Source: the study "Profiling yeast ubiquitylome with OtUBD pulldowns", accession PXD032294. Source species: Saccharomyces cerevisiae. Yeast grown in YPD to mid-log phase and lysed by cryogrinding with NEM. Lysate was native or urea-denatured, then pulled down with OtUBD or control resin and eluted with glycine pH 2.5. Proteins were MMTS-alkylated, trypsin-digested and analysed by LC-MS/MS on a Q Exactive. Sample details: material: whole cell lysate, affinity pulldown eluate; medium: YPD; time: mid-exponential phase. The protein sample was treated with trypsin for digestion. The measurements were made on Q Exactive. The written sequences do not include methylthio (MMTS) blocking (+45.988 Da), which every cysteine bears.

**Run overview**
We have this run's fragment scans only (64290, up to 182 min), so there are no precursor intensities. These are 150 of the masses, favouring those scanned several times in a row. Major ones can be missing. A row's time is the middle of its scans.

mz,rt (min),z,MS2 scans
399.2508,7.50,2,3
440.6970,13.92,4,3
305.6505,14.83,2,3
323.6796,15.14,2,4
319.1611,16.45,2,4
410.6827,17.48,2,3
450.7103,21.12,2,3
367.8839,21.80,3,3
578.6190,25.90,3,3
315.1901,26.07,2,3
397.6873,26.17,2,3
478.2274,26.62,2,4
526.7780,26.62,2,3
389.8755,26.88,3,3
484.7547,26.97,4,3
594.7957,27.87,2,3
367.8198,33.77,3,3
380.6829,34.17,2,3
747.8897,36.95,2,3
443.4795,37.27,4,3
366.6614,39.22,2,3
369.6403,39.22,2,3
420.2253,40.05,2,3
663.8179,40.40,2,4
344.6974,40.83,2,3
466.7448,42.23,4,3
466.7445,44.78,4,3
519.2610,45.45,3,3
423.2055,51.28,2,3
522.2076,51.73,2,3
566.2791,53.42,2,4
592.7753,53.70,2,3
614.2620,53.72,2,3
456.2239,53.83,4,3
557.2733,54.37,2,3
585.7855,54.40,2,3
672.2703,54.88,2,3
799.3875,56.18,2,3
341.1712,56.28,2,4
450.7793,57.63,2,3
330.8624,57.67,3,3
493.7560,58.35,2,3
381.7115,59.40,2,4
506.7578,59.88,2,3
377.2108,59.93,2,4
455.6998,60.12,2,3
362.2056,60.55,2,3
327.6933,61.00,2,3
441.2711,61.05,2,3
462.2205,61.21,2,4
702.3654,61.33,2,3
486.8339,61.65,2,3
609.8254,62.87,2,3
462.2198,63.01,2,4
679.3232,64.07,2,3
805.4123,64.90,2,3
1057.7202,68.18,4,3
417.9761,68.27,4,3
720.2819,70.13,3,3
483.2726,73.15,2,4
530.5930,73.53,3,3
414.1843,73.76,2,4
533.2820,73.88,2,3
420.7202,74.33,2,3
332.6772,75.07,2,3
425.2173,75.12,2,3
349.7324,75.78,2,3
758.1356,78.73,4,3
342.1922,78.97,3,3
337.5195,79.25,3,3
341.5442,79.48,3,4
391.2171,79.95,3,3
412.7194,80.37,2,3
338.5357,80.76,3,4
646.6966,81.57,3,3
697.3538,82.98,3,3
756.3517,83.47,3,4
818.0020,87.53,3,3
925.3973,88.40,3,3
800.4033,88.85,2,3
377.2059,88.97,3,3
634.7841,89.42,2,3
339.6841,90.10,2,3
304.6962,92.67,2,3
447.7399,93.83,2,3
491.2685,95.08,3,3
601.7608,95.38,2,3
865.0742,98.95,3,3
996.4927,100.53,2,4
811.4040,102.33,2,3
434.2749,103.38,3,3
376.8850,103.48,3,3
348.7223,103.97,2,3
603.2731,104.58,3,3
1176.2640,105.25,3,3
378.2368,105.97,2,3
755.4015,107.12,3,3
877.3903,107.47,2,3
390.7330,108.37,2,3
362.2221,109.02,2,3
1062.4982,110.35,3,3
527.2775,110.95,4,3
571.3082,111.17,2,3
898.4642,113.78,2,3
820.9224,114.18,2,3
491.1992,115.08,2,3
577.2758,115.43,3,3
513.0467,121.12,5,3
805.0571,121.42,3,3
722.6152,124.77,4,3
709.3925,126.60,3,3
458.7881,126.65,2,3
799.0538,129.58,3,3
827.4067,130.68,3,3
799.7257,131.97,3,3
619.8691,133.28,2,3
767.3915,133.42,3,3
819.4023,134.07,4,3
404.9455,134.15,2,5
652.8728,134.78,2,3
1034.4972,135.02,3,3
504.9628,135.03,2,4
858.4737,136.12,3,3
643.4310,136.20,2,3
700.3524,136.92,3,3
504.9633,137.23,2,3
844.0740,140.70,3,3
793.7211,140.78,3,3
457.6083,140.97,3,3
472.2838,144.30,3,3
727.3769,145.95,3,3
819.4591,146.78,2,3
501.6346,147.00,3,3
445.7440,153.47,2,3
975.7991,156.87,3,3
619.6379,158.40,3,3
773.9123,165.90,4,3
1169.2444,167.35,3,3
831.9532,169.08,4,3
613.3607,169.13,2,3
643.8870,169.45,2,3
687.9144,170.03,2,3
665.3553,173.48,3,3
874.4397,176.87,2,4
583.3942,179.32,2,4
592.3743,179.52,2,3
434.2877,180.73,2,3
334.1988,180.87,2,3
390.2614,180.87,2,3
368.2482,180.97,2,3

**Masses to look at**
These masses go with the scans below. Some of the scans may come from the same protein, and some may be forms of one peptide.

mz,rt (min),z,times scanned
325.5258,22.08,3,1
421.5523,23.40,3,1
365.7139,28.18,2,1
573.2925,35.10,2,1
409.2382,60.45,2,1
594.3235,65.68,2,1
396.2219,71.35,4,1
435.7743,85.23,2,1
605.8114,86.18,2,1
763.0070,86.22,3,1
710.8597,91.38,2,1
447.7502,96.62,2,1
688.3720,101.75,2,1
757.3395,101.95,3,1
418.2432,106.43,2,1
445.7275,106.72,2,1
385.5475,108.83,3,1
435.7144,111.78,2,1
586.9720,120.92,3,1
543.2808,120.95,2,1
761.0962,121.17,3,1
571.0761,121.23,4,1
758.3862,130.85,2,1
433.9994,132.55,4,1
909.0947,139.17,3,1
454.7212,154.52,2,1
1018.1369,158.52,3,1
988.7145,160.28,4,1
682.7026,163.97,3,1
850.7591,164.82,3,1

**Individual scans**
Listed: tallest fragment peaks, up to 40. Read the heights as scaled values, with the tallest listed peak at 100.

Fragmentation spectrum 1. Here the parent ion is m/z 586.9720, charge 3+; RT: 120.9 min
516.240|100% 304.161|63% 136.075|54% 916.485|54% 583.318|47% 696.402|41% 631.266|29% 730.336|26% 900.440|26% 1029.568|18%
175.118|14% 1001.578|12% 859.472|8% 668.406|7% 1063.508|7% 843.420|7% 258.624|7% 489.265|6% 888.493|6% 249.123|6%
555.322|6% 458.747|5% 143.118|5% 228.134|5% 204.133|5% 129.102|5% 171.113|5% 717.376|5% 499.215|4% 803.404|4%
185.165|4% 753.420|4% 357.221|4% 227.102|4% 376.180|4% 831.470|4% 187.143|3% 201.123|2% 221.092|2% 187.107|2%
Peptide: SRLPEIYGLVDPDER
Confidence in the match: confident
Fragment matches:
136.075  imm(Y)
143.118  int(GL-CO)
171.113  int(GL)
175.118  y1
221.092  int(YG)
227.102  int(PE)
258.624  y4(2+)
304.161  y2
357.221  b3
458.747  b8(2+)
499.215  y4-NH3
516.240  y4
555.322  a5
583.318  b5
631.266  y5
668.406  a6
696.402  b6
730.336  y6
831.470  a7
843.420  y7
859.472  b7
888.493  a8
900.440  y8
916.485  b8
1001.578  a9
1029.568  b9
1063.508  y9

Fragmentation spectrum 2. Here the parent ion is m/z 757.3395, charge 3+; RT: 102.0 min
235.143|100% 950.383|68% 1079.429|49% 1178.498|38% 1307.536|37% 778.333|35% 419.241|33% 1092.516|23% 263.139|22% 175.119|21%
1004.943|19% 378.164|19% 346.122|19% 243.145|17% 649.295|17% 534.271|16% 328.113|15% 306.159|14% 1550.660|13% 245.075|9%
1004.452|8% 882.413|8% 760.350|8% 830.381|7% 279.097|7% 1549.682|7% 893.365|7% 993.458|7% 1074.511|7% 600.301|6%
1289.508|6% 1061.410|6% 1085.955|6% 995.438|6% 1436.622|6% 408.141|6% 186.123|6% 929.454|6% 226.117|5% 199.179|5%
Peptide: VYDETINKEVEGDEDDLMR
Confidence in the match: confident
Fragment matches:
175.119  y1
235.143  a2
243.145  int(NK)
245.075  int(DE)
263.139  b2
279.097  int(YD)
306.159  y2
328.113  int(DET-H2O)
346.122  int(DET)
378.164  b3
408.141  int(YDE)
419.241  y3
534.271  y4
649.295  y5
778.333  y6
882.413  y15(2+)
893.365  y7
950.383  y8
995.438  y17-H2O(2+)
1004.452  y17(2+)
1061.410  y9-H2O
1074.511  b9-H2O
1079.429  y9
1092.516  b9
1178.498  y10
1307.536  y11
1549.682  y13

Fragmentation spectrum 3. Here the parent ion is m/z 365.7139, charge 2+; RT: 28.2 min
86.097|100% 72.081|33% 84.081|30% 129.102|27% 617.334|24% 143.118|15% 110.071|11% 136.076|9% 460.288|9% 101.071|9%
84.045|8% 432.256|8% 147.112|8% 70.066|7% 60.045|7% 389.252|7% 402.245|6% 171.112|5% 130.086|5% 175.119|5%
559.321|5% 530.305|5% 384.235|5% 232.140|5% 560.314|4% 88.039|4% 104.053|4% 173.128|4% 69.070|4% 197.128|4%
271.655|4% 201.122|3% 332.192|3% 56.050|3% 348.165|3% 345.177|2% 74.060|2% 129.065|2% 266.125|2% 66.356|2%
Peptide: LGQTVGR
Confidence in the match: confident
Fragment matches:
72.081  imm(V)
74.060  imm(T)
84.045  imm(Q-NH3)
86.097  imm(L/I)
101.071  imm(Q)
143.118  a2
171.112  b2
173.128  int(TV-CO)
175.119  y1
201.122  int(TV)
232.140  y2
271.655  y5-H2O(2+)
432.256  y4
560.314  y5
617.334  y6

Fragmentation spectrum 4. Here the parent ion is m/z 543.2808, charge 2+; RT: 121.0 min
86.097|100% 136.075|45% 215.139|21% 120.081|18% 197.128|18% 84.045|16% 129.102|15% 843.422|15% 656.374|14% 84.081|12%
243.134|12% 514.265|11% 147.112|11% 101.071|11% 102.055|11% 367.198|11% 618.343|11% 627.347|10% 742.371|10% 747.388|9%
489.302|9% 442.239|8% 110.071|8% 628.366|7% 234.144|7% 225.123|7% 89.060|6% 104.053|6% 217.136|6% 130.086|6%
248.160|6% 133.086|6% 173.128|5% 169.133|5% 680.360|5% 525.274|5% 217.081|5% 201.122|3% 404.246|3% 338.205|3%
Peptide: ELTDLFGYK
Confidence in the match: confident
Fragment matches:
84.045  imm(E-H2O)
84.081  imm(K-NH3)
86.097  imm(L/I)
102.055  a1
120.081  imm(F)
129.102  y1-H2O
130.086  y1-NH3
136.075  imm(Y)
147.112  y1
215.139  a2
217.081  int(TD)
225.123  b2-H2O
243.134  b2
367.198  y3
514.265  y4
627.347  y5
742.371  y6
843.422  y7

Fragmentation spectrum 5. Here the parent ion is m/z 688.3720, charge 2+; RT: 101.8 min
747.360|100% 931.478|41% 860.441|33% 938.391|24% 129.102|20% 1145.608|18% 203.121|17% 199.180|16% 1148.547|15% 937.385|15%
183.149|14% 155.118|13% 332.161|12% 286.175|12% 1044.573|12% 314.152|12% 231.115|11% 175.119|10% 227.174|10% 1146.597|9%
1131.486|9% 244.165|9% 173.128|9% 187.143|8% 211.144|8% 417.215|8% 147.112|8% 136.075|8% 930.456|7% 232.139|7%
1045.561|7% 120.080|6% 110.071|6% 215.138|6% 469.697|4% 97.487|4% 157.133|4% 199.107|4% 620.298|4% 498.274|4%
Peptide: VMTLALPTSESAR
Confidence in the match: fairly confident
Fragment matches:
175.119  y1
183.149  int(LP-CO)
187.143  int(TL-CO)
199.107  int(PT)
203.121  a2
211.144  int(LP)
215.138  int(TL)
231.115  b2
286.175  int(TLA)
314.152  b3-H2O
332.161  b3
417.215  int(MTLA)
498.274  b5-H2O
747.360  y7
860.441  y8
931.478  y9
1044.573  y10
1145.608  y11

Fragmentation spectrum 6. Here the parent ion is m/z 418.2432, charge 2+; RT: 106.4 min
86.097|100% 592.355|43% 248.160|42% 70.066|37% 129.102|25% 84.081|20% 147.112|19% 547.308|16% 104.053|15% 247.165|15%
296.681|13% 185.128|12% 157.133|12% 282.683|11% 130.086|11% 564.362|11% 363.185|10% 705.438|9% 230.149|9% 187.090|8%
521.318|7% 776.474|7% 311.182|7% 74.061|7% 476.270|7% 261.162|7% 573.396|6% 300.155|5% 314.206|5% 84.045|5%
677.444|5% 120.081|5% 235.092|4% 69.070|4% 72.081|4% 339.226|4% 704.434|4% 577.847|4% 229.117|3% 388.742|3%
Peptide: MMSLLIK
Confidence in the match: fairly confident
Fragment matches:
84.081  imm(K-NH3)
86.097  imm(L/I)
104.053  imm(M)
129.102  y1-H2O
130.086  y1-NH3
147.112  y1
235.092  a2
314.206  int(SLL)
573.396  y5
704.434  y6

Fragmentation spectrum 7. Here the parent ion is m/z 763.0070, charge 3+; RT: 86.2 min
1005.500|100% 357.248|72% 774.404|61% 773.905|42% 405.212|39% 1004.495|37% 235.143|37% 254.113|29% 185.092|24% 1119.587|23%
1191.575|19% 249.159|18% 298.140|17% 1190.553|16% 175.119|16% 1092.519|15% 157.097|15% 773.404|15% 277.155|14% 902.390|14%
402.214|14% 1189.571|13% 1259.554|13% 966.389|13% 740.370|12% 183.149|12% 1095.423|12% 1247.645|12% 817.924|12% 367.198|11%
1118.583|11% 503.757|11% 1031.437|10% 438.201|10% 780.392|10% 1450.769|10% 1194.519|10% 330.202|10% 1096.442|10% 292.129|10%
Peptide: VYDETINKEVEGDEDDLM(ox)R picked at isotope +1
Confidence in the match: tentative
Fragment matches:
175.119  y1
235.143  a2
966.389  y8
1092.519  b9
1095.423  y9

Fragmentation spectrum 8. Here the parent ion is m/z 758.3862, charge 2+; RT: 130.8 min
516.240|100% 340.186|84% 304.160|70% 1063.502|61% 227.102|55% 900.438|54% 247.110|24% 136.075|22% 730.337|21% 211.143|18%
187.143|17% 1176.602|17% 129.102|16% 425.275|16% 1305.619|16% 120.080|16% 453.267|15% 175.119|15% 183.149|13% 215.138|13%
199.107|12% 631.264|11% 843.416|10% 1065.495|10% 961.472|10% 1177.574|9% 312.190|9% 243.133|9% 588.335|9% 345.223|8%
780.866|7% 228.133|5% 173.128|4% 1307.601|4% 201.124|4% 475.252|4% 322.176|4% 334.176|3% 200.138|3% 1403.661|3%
Relative to scan 1, this peptide measures about 243.14 Da lighter. Shared peaks include that scan's y1, y2, y4, y5, y6, y7, y8 and y9. Moved by the same mass: that scan's b5 to 340.186 (b3 here), b6 to 453.267 (b4 here).
Peptide: LPEIYGLVDPDER
Confidence in the match: confident
Fragment matches:
136.075  imm(Y)
175.119  y1
183.149  a2
199.107  int(PE-CO)
211.143  b2
215.138  int(EI-CO)
227.102  int(PE)
243.133  int(EI)
304.160  y2
312.190  a3
322.176  b3-H2O
334.176  int(IYG)
340.186  b3
425.275  a4
453.267  b4
516.240  y4
631.264  y5
730.337  y6
843.416  y7
900.438  y8
1063.502  y9
1305.619  y11

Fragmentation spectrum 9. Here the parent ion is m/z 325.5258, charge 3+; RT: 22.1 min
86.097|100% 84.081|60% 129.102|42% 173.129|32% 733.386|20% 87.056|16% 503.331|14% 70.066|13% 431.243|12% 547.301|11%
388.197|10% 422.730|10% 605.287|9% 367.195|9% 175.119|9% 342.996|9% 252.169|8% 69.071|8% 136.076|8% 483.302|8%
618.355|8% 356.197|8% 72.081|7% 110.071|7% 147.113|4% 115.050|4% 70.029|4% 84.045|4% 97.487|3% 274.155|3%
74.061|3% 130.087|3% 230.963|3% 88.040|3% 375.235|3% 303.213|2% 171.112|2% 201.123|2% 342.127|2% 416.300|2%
Peptide: IKDDSLRK
Confidence in the match: confident
Fragment matches:
74.061  y1(2+)
84.081  imm(K-NH3)
86.097  imm(L/I)
88.040  imm(D)
129.102  y1-H2O
130.087  y1-NH3
147.113  y1
173.129  int(SL-CO)
201.123  int(SL)
252.169  y4(2+)
303.213  y2
367.195  y6(2+)
416.300  y3
422.730  y7-NH3(2+)
431.243  y7(2+)
503.331  y4
618.355  y5
733.386  y6

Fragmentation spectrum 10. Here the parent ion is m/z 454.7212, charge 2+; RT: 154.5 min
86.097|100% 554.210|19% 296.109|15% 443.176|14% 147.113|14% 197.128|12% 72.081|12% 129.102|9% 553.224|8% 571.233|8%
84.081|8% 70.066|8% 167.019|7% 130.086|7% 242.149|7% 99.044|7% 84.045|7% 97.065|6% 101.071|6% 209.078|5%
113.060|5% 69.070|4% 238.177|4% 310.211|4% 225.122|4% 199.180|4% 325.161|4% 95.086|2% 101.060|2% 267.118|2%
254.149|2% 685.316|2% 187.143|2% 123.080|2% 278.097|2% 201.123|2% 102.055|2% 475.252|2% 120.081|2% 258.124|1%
Peptide: (pyro)-QLIQFCK
Confidence in the match: confident
Fragment matches:
84.045  a1
84.081  imm(K-NH3)
86.097  imm(L/I)
101.071  imm(Q)
120.081  imm(F)
129.102  y1-H2O
130.086  y1-NH3
147.113  y1
197.128  a2
225.122  b2
242.149  int(IQ)
278.097  y2-H2O
296.109  y2
310.211  a3
443.176  y3
553.224  y4-H2O
554.210  y4-NH3
571.233  y4

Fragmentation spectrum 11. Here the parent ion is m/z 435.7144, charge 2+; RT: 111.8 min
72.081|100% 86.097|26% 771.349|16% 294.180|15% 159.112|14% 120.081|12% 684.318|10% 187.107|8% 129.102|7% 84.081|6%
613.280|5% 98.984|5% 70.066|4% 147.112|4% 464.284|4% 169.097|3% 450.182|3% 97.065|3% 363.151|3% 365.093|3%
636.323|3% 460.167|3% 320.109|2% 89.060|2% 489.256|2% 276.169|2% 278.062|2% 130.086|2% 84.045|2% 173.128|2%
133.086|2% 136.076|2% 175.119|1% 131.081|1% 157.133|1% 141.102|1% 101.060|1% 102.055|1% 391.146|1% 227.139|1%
Peptide: VSACGLFK
Confidence in the match: confident
Fragment matches:
72.081  imm(V)
84.081  imm(K-NH3)
86.097  imm(L/I)
120.081  imm(F)
129.102  y1-H2O
130.086  y1-NH3
147.112  y1
159.112  a2
169.097  b2-H2O
187.107  b2
276.169  y2-H2O
278.062  int(ACG)
294.180  y2
320.109  int(CGL)
365.093  int(SACG)
391.146  int(ACGL)
464.284  y4
613.280  y5
684.318  y6
771.349  y7

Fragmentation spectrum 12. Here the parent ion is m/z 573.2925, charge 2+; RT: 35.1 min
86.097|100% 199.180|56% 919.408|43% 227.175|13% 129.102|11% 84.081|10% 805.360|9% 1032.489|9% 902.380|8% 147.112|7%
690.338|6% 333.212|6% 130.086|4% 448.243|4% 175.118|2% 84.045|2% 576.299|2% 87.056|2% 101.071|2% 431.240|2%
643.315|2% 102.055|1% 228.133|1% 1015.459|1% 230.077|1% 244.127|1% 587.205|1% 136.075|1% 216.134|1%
Peptide: IINDNQDSVK
Confidence in the match: confident
Fragment matches:
84.045  imm(Q-NH3)
84.081  imm(K-NH3)
86.097  imm(L/I)
87.056  imm(N)
101.071  imm(Q)
129.102  y1-H2O
130.086  y1-NH3
147.112  y1
199.180  a2
227.175  b2
228.133  int(IN)
230.077  int(ND)
333.212  y3
448.243  y4
576.299  y5
690.338  y6
805.360  y7
902.380  y8-NH3
919.408  y8
1015.459  y9-NH3
1032.489  y9

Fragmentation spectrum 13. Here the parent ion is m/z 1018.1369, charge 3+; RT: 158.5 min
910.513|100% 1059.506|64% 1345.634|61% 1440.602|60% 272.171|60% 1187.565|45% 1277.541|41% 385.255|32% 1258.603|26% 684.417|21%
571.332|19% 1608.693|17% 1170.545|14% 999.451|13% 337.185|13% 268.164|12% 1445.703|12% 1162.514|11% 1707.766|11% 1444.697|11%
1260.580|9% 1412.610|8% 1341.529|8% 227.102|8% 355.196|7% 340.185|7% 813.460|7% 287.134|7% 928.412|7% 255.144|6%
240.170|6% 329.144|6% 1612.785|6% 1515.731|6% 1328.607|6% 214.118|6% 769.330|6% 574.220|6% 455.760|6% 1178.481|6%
Peptide: VNDFDISHAYDYPAVSAQCPELWIPR
Confidence in the match: confident
Fragment matches:
214.118  b2
227.102  int(PE)
255.144  y2-NH3
268.164  int(PAV)
272.171  y2
287.134  int(SAQ)
329.144  b3
340.185  int(PEL)
355.196  int(PAVS)
385.255  y3
455.760  y7(2+)
571.332  y4
684.417  y5
769.330  b13(2+)
813.460  y6
910.513  y7
928.412  b8
999.451  b9
1059.506  y8
1162.514  b10
1170.545  y9-NH3
1187.565  y9
1258.603  y10
1277.541  b11
1328.607  y11-NH3
1345.634  y11
1412.610  a12
1440.602  b12
1444.697  y12
1445.703  y12+i
1515.731  y13
1608.693  b14
1612.785  y14
1707.766  b15

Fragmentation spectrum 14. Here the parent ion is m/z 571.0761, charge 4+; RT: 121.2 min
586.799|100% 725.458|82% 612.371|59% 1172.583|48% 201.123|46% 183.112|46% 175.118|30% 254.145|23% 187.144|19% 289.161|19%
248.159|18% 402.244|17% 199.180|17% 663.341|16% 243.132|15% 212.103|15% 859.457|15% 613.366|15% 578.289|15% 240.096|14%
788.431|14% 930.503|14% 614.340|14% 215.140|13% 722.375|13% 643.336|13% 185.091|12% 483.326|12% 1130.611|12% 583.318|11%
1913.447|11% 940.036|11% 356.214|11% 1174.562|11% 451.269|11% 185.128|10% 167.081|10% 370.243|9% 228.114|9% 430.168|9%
Peptide: KQILEILSALPNDQKENVTK
Confidence in the match: fairly confident
Fragment matches:
183.112  int(LS-H2O)
185.128  int(AL)
201.123  int(LS)
212.103  int(PN)
215.140  int(LE-CO)
243.132  int(LE)
248.159  y2
356.214  int(ILE)
370.243  b3
483.326  b4
578.289  y10-NH3(2+)
586.799  y10(2+)
612.371  b5
643.336  y11(2+)
722.375  y13(2+)
725.458  b6
1172.583  y10

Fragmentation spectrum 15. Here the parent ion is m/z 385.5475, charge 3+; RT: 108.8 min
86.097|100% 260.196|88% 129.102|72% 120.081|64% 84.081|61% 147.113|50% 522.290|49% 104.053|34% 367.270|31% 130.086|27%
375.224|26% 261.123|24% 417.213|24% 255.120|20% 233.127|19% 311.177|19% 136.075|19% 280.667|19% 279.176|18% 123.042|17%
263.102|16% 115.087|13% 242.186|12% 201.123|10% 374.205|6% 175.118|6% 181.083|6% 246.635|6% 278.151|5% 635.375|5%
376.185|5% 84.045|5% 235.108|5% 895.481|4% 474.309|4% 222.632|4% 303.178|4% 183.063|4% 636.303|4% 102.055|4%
Peptide: MKPYLFDLK
Confidence in the match: confident
Fragment matches:
84.081  imm(K-NH3)
86.097  imm(L/I)
104.053  imm(M)
120.081  imm(F)
129.102  y1-H2O
130.086  y1-NH3
136.075  imm(Y)
147.113  y1
233.127  int(PY-CO)
235.108  int(FD-CO)
242.186  y2-H2O
260.196  y2
261.123  int(PY)
263.102  int(FD)
374.205  int(PYL)
375.224  y3
376.185  int(LFD)
522.290  y4
635.375  y5
636.303  int(PYLFD)

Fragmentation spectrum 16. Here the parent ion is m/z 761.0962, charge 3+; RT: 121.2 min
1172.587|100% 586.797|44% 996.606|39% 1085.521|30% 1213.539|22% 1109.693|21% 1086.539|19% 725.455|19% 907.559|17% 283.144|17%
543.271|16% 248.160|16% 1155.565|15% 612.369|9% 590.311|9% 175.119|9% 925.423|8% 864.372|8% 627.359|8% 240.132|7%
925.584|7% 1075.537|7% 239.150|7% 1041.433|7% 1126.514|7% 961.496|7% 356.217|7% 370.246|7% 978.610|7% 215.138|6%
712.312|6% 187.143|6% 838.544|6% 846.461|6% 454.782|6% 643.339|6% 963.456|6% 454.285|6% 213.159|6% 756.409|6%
The same neutral mass as scan 14, at another charge and at about the same time. Recurring here: scan 14's b3, b5, b6, y2, y10, y10(2+) and y11(2+).
Peptide: KQILEILSALPNDQKENVTK
Confidence in the match: confident
Fragment matches:
239.150  b2-H2O
240.132  b2-NH3
248.160  y2
356.217  int(ILE)
370.246  b3
454.285  b8-H2O(2+)
586.797  y10(2+)
590.311  y5
612.369  b5
643.339  y11(2+)
725.455  b6
838.544  b7
846.461  y7
907.559  b8-H2O
961.496  y8
996.606  b9
1075.537  y9
1109.693  b10
1155.565  y10-NH3
1172.587  y10

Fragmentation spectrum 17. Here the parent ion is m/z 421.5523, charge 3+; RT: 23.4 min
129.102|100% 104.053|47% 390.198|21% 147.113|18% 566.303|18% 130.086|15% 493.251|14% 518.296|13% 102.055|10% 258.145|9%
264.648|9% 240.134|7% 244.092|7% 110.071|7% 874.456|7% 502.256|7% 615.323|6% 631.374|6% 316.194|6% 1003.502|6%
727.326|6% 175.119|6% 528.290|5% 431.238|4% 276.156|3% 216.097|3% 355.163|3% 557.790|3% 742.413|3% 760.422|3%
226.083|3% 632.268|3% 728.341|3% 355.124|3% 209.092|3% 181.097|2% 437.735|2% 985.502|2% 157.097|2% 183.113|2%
Peptide: MKENELKNEK
Confidence in the match: confident
Fragment matches:
102.055  imm(E)
104.053  imm(M)
129.102  y1-H2O
130.086  y1-NH3
147.113  y1
216.097  int(EN-CO)
226.083  int(EN-H2O)
244.092  int(EN)
258.145  y2-H2O
276.156  y2
316.194  y5(2+)
390.198  y3
437.735  y7(2+)
493.251  y8-H2O(2+)
502.256  y8(2+)
518.296  y4
557.790  y9-NH3(2+)
566.303  y9(2+)
631.374  y5
632.268  b5
728.341  b6-NH3
742.413  y6-H2O
760.422  y6
874.456  y7
985.502  y8-H2O
1003.502  y8

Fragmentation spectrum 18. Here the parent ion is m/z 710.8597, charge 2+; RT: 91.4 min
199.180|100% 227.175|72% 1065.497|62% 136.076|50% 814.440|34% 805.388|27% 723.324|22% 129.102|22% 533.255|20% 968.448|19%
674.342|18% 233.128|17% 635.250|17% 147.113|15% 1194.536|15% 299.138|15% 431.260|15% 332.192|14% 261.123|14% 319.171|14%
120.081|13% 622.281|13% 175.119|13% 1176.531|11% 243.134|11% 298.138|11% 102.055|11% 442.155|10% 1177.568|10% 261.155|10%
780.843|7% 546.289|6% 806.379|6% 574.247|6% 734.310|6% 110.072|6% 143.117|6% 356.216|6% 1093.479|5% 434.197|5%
Peptide: ILEPYMQDVANK
Confidence in the match: confident
Fragment matches:
102.055  imm(E)
129.102  y1-H2O
136.076  imm(Y)
147.113  y1
199.180  a2
227.175  b2
233.128  int(PY-CO)
243.134  int(LE)
261.123  int(PY)
261.155  y2
332.192  y3
356.216  b3
431.260  y4
533.255  y9(2+)
546.289  y5
635.250  int(PYMQD)
674.342  y6
805.388  y7
968.448  y8
1065.497  y9
1176.531  y10-H2O
1194.536  y10

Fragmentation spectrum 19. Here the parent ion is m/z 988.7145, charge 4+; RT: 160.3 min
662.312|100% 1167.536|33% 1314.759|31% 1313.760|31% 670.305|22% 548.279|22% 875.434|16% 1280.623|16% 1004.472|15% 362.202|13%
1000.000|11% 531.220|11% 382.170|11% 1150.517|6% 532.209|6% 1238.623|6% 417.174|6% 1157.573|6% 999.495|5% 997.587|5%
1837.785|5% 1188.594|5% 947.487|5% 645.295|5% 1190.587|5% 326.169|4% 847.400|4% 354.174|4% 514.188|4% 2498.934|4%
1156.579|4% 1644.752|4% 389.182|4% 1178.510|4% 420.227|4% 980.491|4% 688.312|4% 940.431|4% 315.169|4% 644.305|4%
Peptide: EITENTPSSDPHDWEVVAANLNSYLYENNVWNTK picked at isotope +2
Confidence in the match: fairly confident
Fragment matches:
315.169  y5-H2O(2+)
326.169  b3-H2O
362.202  y3
548.279  y4
670.305  b6-H2O
688.312  b6
875.434  y7
1004.472  y8
1150.517  y9-NH3
1167.536  y9
1280.623  y10
1644.752  y13
1837.785  b16

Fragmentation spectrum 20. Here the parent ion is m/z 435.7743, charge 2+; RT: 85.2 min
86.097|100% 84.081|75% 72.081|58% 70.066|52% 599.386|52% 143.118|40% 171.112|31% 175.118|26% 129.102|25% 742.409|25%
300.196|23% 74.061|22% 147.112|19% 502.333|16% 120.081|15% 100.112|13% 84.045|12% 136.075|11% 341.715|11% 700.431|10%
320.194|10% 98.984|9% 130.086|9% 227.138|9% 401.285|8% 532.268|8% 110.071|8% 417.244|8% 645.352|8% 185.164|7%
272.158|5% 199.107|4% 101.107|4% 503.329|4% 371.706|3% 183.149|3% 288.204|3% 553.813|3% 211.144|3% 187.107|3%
Peptide: GLTPTILR
Confidence in the match: confident
Fragment matches:
70.066  imm(P)
74.061  imm(T)
86.097  imm(L/I)
143.118  a2
171.112  b2
175.118  y1
199.107  int(TP)
272.158  b3
288.204  y2
300.196  y5(2+)
341.715  y6-H2O(2+)
401.285  y3
502.333  y4
599.386  y5
700.431  y6

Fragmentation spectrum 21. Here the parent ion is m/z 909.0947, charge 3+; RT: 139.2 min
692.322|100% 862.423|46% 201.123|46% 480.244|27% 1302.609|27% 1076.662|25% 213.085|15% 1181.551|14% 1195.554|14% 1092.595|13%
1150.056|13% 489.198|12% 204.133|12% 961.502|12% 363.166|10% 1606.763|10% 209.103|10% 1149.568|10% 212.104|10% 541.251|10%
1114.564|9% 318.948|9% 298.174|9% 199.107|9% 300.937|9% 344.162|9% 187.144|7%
Peptide: SIYPTVYSLHDM(ox)PDEVGLPDFEGK
Confidence in the match: fairly confident
Fragment matches:
199.107  int(PT)
201.123  b2
204.133  y2
213.085  int(PD)
298.174  int(PTV)
480.244  y4
489.198  int(PDFE)
692.322  y6
862.423  y8
961.502  y9
1181.551  y21(2+)
1302.609  y12

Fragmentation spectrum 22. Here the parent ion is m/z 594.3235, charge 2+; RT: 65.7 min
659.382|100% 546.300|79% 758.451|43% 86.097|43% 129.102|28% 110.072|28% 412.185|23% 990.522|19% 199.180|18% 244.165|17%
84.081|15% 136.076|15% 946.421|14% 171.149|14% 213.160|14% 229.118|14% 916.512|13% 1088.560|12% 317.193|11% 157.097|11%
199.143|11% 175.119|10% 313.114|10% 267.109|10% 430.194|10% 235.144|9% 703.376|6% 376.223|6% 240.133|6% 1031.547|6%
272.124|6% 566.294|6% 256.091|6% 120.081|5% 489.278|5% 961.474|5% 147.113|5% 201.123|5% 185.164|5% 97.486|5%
Peptide: VGDGTVLGTGVGR
Confidence in the match: confident
Fragment matches:
86.097  imm(L/I)
129.102  a2
157.097  b2
175.119  y1
185.164  int(VL-CO)
201.123  int(TV)
213.160  int(VL)
272.124  b3
412.185  b5-H2O
430.194  b5
489.278  y5
546.300  y6
659.382  y7
758.451  y8
916.512  y10
1031.547  y11
1088.560  y12

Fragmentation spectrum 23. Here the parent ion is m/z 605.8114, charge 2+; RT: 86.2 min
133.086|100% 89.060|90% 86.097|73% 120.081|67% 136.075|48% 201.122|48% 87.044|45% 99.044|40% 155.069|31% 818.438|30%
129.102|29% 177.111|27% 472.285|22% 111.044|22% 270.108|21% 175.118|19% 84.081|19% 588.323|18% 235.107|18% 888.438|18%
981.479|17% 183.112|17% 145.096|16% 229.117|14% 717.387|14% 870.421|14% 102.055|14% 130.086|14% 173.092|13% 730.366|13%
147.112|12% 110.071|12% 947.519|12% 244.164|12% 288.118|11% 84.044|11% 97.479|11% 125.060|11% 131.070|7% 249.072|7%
Peptide: none found

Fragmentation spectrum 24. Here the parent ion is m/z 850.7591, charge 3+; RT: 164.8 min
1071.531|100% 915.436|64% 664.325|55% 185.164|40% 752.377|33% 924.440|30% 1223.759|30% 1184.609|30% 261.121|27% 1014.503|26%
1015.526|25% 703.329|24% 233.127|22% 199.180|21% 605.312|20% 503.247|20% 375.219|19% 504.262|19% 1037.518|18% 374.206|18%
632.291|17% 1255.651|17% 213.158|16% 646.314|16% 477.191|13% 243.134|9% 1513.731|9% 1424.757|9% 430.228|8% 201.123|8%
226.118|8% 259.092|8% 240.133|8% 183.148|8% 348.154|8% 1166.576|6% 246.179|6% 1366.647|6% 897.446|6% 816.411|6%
Peptide: SFKDSVPYIEEALGVYFTEVEK
Confidence in the match: confident
Fragment matches:
233.127  int(PY-CO)
243.134  int(IE)
259.092  int(EE)
261.121  int(PY)
374.206  int(PYI)
375.219  y3
430.228  int(KDSV)
503.247  int(PYIE)
504.262  y4
605.312  y5
632.291  int(PYIEE)
646.314  b6-H2O
664.325  b6
703.329  int(PYIEEA)
752.377  y6
897.446  y7-H2O
915.436  y7
924.440  b8
1014.503  y8
1037.518  b9
1071.531  y9
1166.576  b10
1184.609  y10
1255.651  y11
1366.647  b12
1513.731  y13

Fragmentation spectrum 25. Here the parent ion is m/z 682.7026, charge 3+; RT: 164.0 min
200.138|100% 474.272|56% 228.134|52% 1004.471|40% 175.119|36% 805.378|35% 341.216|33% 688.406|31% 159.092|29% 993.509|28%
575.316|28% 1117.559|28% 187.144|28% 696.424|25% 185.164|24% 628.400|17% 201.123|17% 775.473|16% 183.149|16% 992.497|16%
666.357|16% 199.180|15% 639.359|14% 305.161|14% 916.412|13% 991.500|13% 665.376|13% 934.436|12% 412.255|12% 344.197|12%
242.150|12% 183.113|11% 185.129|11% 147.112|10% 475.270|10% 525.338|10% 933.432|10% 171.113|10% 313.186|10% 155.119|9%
Peptide: NILALYLQLAQDDTPMVK
Confidence in the match: confident
Fragment matches:
147.112  y1
185.129  int(LA)
200.138  a2
228.134  b2
242.150  int(LQ)
313.186  int(QLA)
341.216  b3
412.255  b4
474.272  y4
525.338  b5
575.316  y5
688.406  b6
805.378  y7
916.412  y8-NH3
933.432  y8
1004.471  y9
1117.559  y10

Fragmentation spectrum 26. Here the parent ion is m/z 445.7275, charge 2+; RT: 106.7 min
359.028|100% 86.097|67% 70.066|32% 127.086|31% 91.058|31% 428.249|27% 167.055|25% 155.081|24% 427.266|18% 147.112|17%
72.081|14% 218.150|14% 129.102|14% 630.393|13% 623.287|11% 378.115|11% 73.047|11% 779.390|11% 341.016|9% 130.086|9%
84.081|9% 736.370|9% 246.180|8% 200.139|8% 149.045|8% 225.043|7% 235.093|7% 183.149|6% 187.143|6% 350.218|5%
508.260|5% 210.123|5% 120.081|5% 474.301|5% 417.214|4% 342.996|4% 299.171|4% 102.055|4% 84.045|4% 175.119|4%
Peptide: GPIDCLVK
Confidence in the match: confident
Fragment matches:
70.066  imm(P)
72.081  imm(V)
84.081  imm(K-NH3)
86.097  imm(L/I)
127.086  a2
129.102  y1-H2O
130.086  y1-NH3
147.112  y1
155.081  b2
246.180  y2
378.115  int(IDC)
417.214  y7(2+)
508.260  y4
623.287  y5
736.370  y6

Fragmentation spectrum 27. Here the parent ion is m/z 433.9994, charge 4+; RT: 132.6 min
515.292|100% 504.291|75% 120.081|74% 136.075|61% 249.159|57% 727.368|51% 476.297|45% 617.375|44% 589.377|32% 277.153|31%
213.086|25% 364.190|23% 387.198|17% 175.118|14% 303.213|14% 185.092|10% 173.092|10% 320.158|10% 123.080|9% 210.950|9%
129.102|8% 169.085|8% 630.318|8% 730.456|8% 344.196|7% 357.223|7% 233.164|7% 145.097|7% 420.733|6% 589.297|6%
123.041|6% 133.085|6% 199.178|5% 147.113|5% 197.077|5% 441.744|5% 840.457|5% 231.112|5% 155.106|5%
Peptide: RISFILYLPDPDRK
Confidence in the match: confident
Fragment matches:
120.081  imm(F)
129.102  y1-H2O
136.075  imm(Y)
147.113  y1
185.092  int(PD-CO)
213.086  int(PD)
249.159  int(LY-CO)
277.153  int(LY)
303.213  y2
357.223  b3
364.190  y6(2+)
420.733  y7(2+)
476.297  a4
504.291  b4
515.292  y4
589.377  a5
617.375  b5
630.318  y5
727.368  y6
730.456  b6
840.457  y7

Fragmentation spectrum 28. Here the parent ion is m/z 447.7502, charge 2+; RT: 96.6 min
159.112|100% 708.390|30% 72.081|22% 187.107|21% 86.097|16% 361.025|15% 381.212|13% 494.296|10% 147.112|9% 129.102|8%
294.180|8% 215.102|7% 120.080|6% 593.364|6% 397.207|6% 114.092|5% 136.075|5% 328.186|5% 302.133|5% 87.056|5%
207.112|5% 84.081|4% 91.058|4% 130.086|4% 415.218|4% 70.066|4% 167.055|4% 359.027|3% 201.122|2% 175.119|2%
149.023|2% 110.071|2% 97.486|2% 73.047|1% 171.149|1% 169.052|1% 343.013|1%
Peptide: SVDVLSFK
Confidence in the match: confident
Fragment matches:
72.081  imm(V)
84.081  imm(K-NH3)
86.097  imm(L/I)
120.080  imm(F)
129.102  y1-H2O
130.086  y1-NH3
147.112  y1
159.112  a2
187.107  b2
201.122  int(LS)
215.102  int(VD)
294.180  y2
302.133  b3
328.186  int(DVL)
381.212  y3
415.218  int(DVLS)
494.296  y4
593.364  y5
708.390  y6

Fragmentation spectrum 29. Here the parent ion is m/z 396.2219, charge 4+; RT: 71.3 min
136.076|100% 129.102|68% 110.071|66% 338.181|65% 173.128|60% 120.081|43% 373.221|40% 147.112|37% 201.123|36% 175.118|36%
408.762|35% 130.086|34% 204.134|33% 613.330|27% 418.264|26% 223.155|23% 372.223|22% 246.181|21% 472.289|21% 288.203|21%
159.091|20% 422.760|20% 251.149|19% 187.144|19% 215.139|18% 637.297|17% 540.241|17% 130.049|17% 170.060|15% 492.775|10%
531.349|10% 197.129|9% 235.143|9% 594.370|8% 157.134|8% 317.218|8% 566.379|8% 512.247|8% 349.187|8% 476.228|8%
Peptide: HIALRPGVVPSDYR picked at isotope +2
Confidence in the match: fairly confident
Fragment matches:
110.071  imm(H)
136.076  imm(Y)
175.118  y1
197.129  int(VP)
223.155  a2
251.149  b2
338.181  y2
373.221  b7(2+)
422.760  b8(2+)
472.289  b9(2+)
540.241  y4
613.330  b12-NH3(2+)
637.297  y5

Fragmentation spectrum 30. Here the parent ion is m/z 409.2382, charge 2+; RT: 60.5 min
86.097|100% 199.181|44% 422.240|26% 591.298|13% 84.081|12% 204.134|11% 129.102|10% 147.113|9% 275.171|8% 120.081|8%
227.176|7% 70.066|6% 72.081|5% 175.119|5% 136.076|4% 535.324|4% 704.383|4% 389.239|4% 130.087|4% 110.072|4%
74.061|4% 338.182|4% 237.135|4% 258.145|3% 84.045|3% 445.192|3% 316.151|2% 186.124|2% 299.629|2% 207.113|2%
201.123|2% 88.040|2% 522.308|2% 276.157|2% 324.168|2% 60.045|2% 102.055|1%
Peptide: LLSDLEK
Confidence in the match: fairly confident
Fragment matches:
60.045  imm(S)
84.045  imm(E-H2O)
84.081  imm(K-NH3)
86.097  imm(L/I)
88.040  imm(D)
102.055  imm(E)
129.102  y1-H2O
130.087  y1-NH3
147.113  y1
199.181  a2
201.123  int(LS)
227.176  b2
258.145  y2-H2O
276.157  y2
316.151  int(LSD)
389.239  y3
445.192  int(SDLE)
591.298  y5
704.383  y6

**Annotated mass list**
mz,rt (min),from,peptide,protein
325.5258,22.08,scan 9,IKDDSLRK,TPD3
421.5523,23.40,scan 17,MKENELKNEK,COS2 (or a close relative)
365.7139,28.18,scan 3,LGQTVGR,RPF1
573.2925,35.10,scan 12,IINDNQDSVK,TPD3
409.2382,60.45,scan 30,LLSDLEK,BRO1
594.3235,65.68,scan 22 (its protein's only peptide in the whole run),VGDGTVLGTGVGR,RNT1 (rests on one peptide)
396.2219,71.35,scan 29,HIALRPGVVPSDYR picked at isotope +2,SFB2
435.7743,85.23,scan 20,GLTPTILR,YMC1
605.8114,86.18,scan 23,unlabelled,-
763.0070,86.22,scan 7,VYDETINKEVEGDEDDLM(ox)R picked at isotope +1 (uncertain),"RPF1, if the peptide is right"
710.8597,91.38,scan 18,ILEPYMQDVANK,BRO1
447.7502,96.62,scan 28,SVDVLSFK,COS2 (or a close relative)
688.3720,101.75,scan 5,VMTLALPTSESAR,SFB2
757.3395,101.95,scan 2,VYDETINKEVEGDEDDLMR,RPF1
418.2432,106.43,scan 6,MMSLLIK,SLM4
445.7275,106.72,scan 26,GPIDCLVK,OAC1
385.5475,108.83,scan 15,MKPYLFDLK,BRO1
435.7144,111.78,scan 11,VSACGLFK,TPD3
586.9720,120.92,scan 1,SRLPEIYGLVDPDER,RSN1
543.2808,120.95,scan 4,ELTDLFGYK,SLM4
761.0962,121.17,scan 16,KQILEILSALPNDQKENVTK,BRO1
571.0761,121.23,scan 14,KQILEILSALPNDQKENVTK,BRO1
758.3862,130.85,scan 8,LPEIYGLVDPDER,RSN1
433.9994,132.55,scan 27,RISFILYLPDPDRK,TPA1
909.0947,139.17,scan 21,SIYPTVYSLHDM(ox)PDEVGLPDFEGK,SFB2
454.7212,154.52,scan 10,(pyro)-QLIQFCK,COS2 (or a close relative)
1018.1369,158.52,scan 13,VNDFDISHAYDYPAVSAQCPELWIPR,RSN1
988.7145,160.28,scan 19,EITENTPSSDPHDWEVVAANLNSYLYENNVWNTK picked at isotope +2,COS2
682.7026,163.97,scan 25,NILALYLQLAQDDTPMVK,TPD3
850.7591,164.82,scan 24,SFKDSVPYIEEALGVYFTEVEK,COS2

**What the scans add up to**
- Scans 1, 8 and 13: 3 peptides of Uncharacterized protein RSN1 (RSN1, Q03516). These scans cover residues 833-873 of its 953 residues.
- Scans 2 and 3: 2 peptides of Ribosome production factor 1 (RPF1, P38805). These scans cover residues 65-83 and 206-212 of its 295 residues. Scan 7 may belong here too.
- Scans 4 and 6: 2 peptides of Protein SLM4 (SLM4, P38247). These scans cover residues 71-77 and 152-160 of its 162 residues.
- Scans 5, 21 and 29: 3 peptides of SED5-binding protein 2 (SFB2, P53953). These scans cover residues 584-596, 676-689 and 707-730 of its 876 residues.
- Scans 9, 11, 12 and 25: 4 peptides of Protein phosphatase PP2A regulatory subunit A (TPD3, P31383). These scans cover residues 172-179, 185-210 and 246-255 of its 635 residues.
- Scans 10, 17, 19, 24 and 28: 5 peptides of Protein COS2 (COS2, P0CX12). These scans cover residues 1-18, 102-142 and 175-196 of its 379 residues. 3 of the peptides could also come from a close relative.
- Scans 14, 15, 16, 18 and 30: 4 peptides of Vacuolar-sorting protein BRO1 (BRO1, P48582). These scans cover residues 1-9, 347-358, 412-418 and 467-486 of its 844 residues.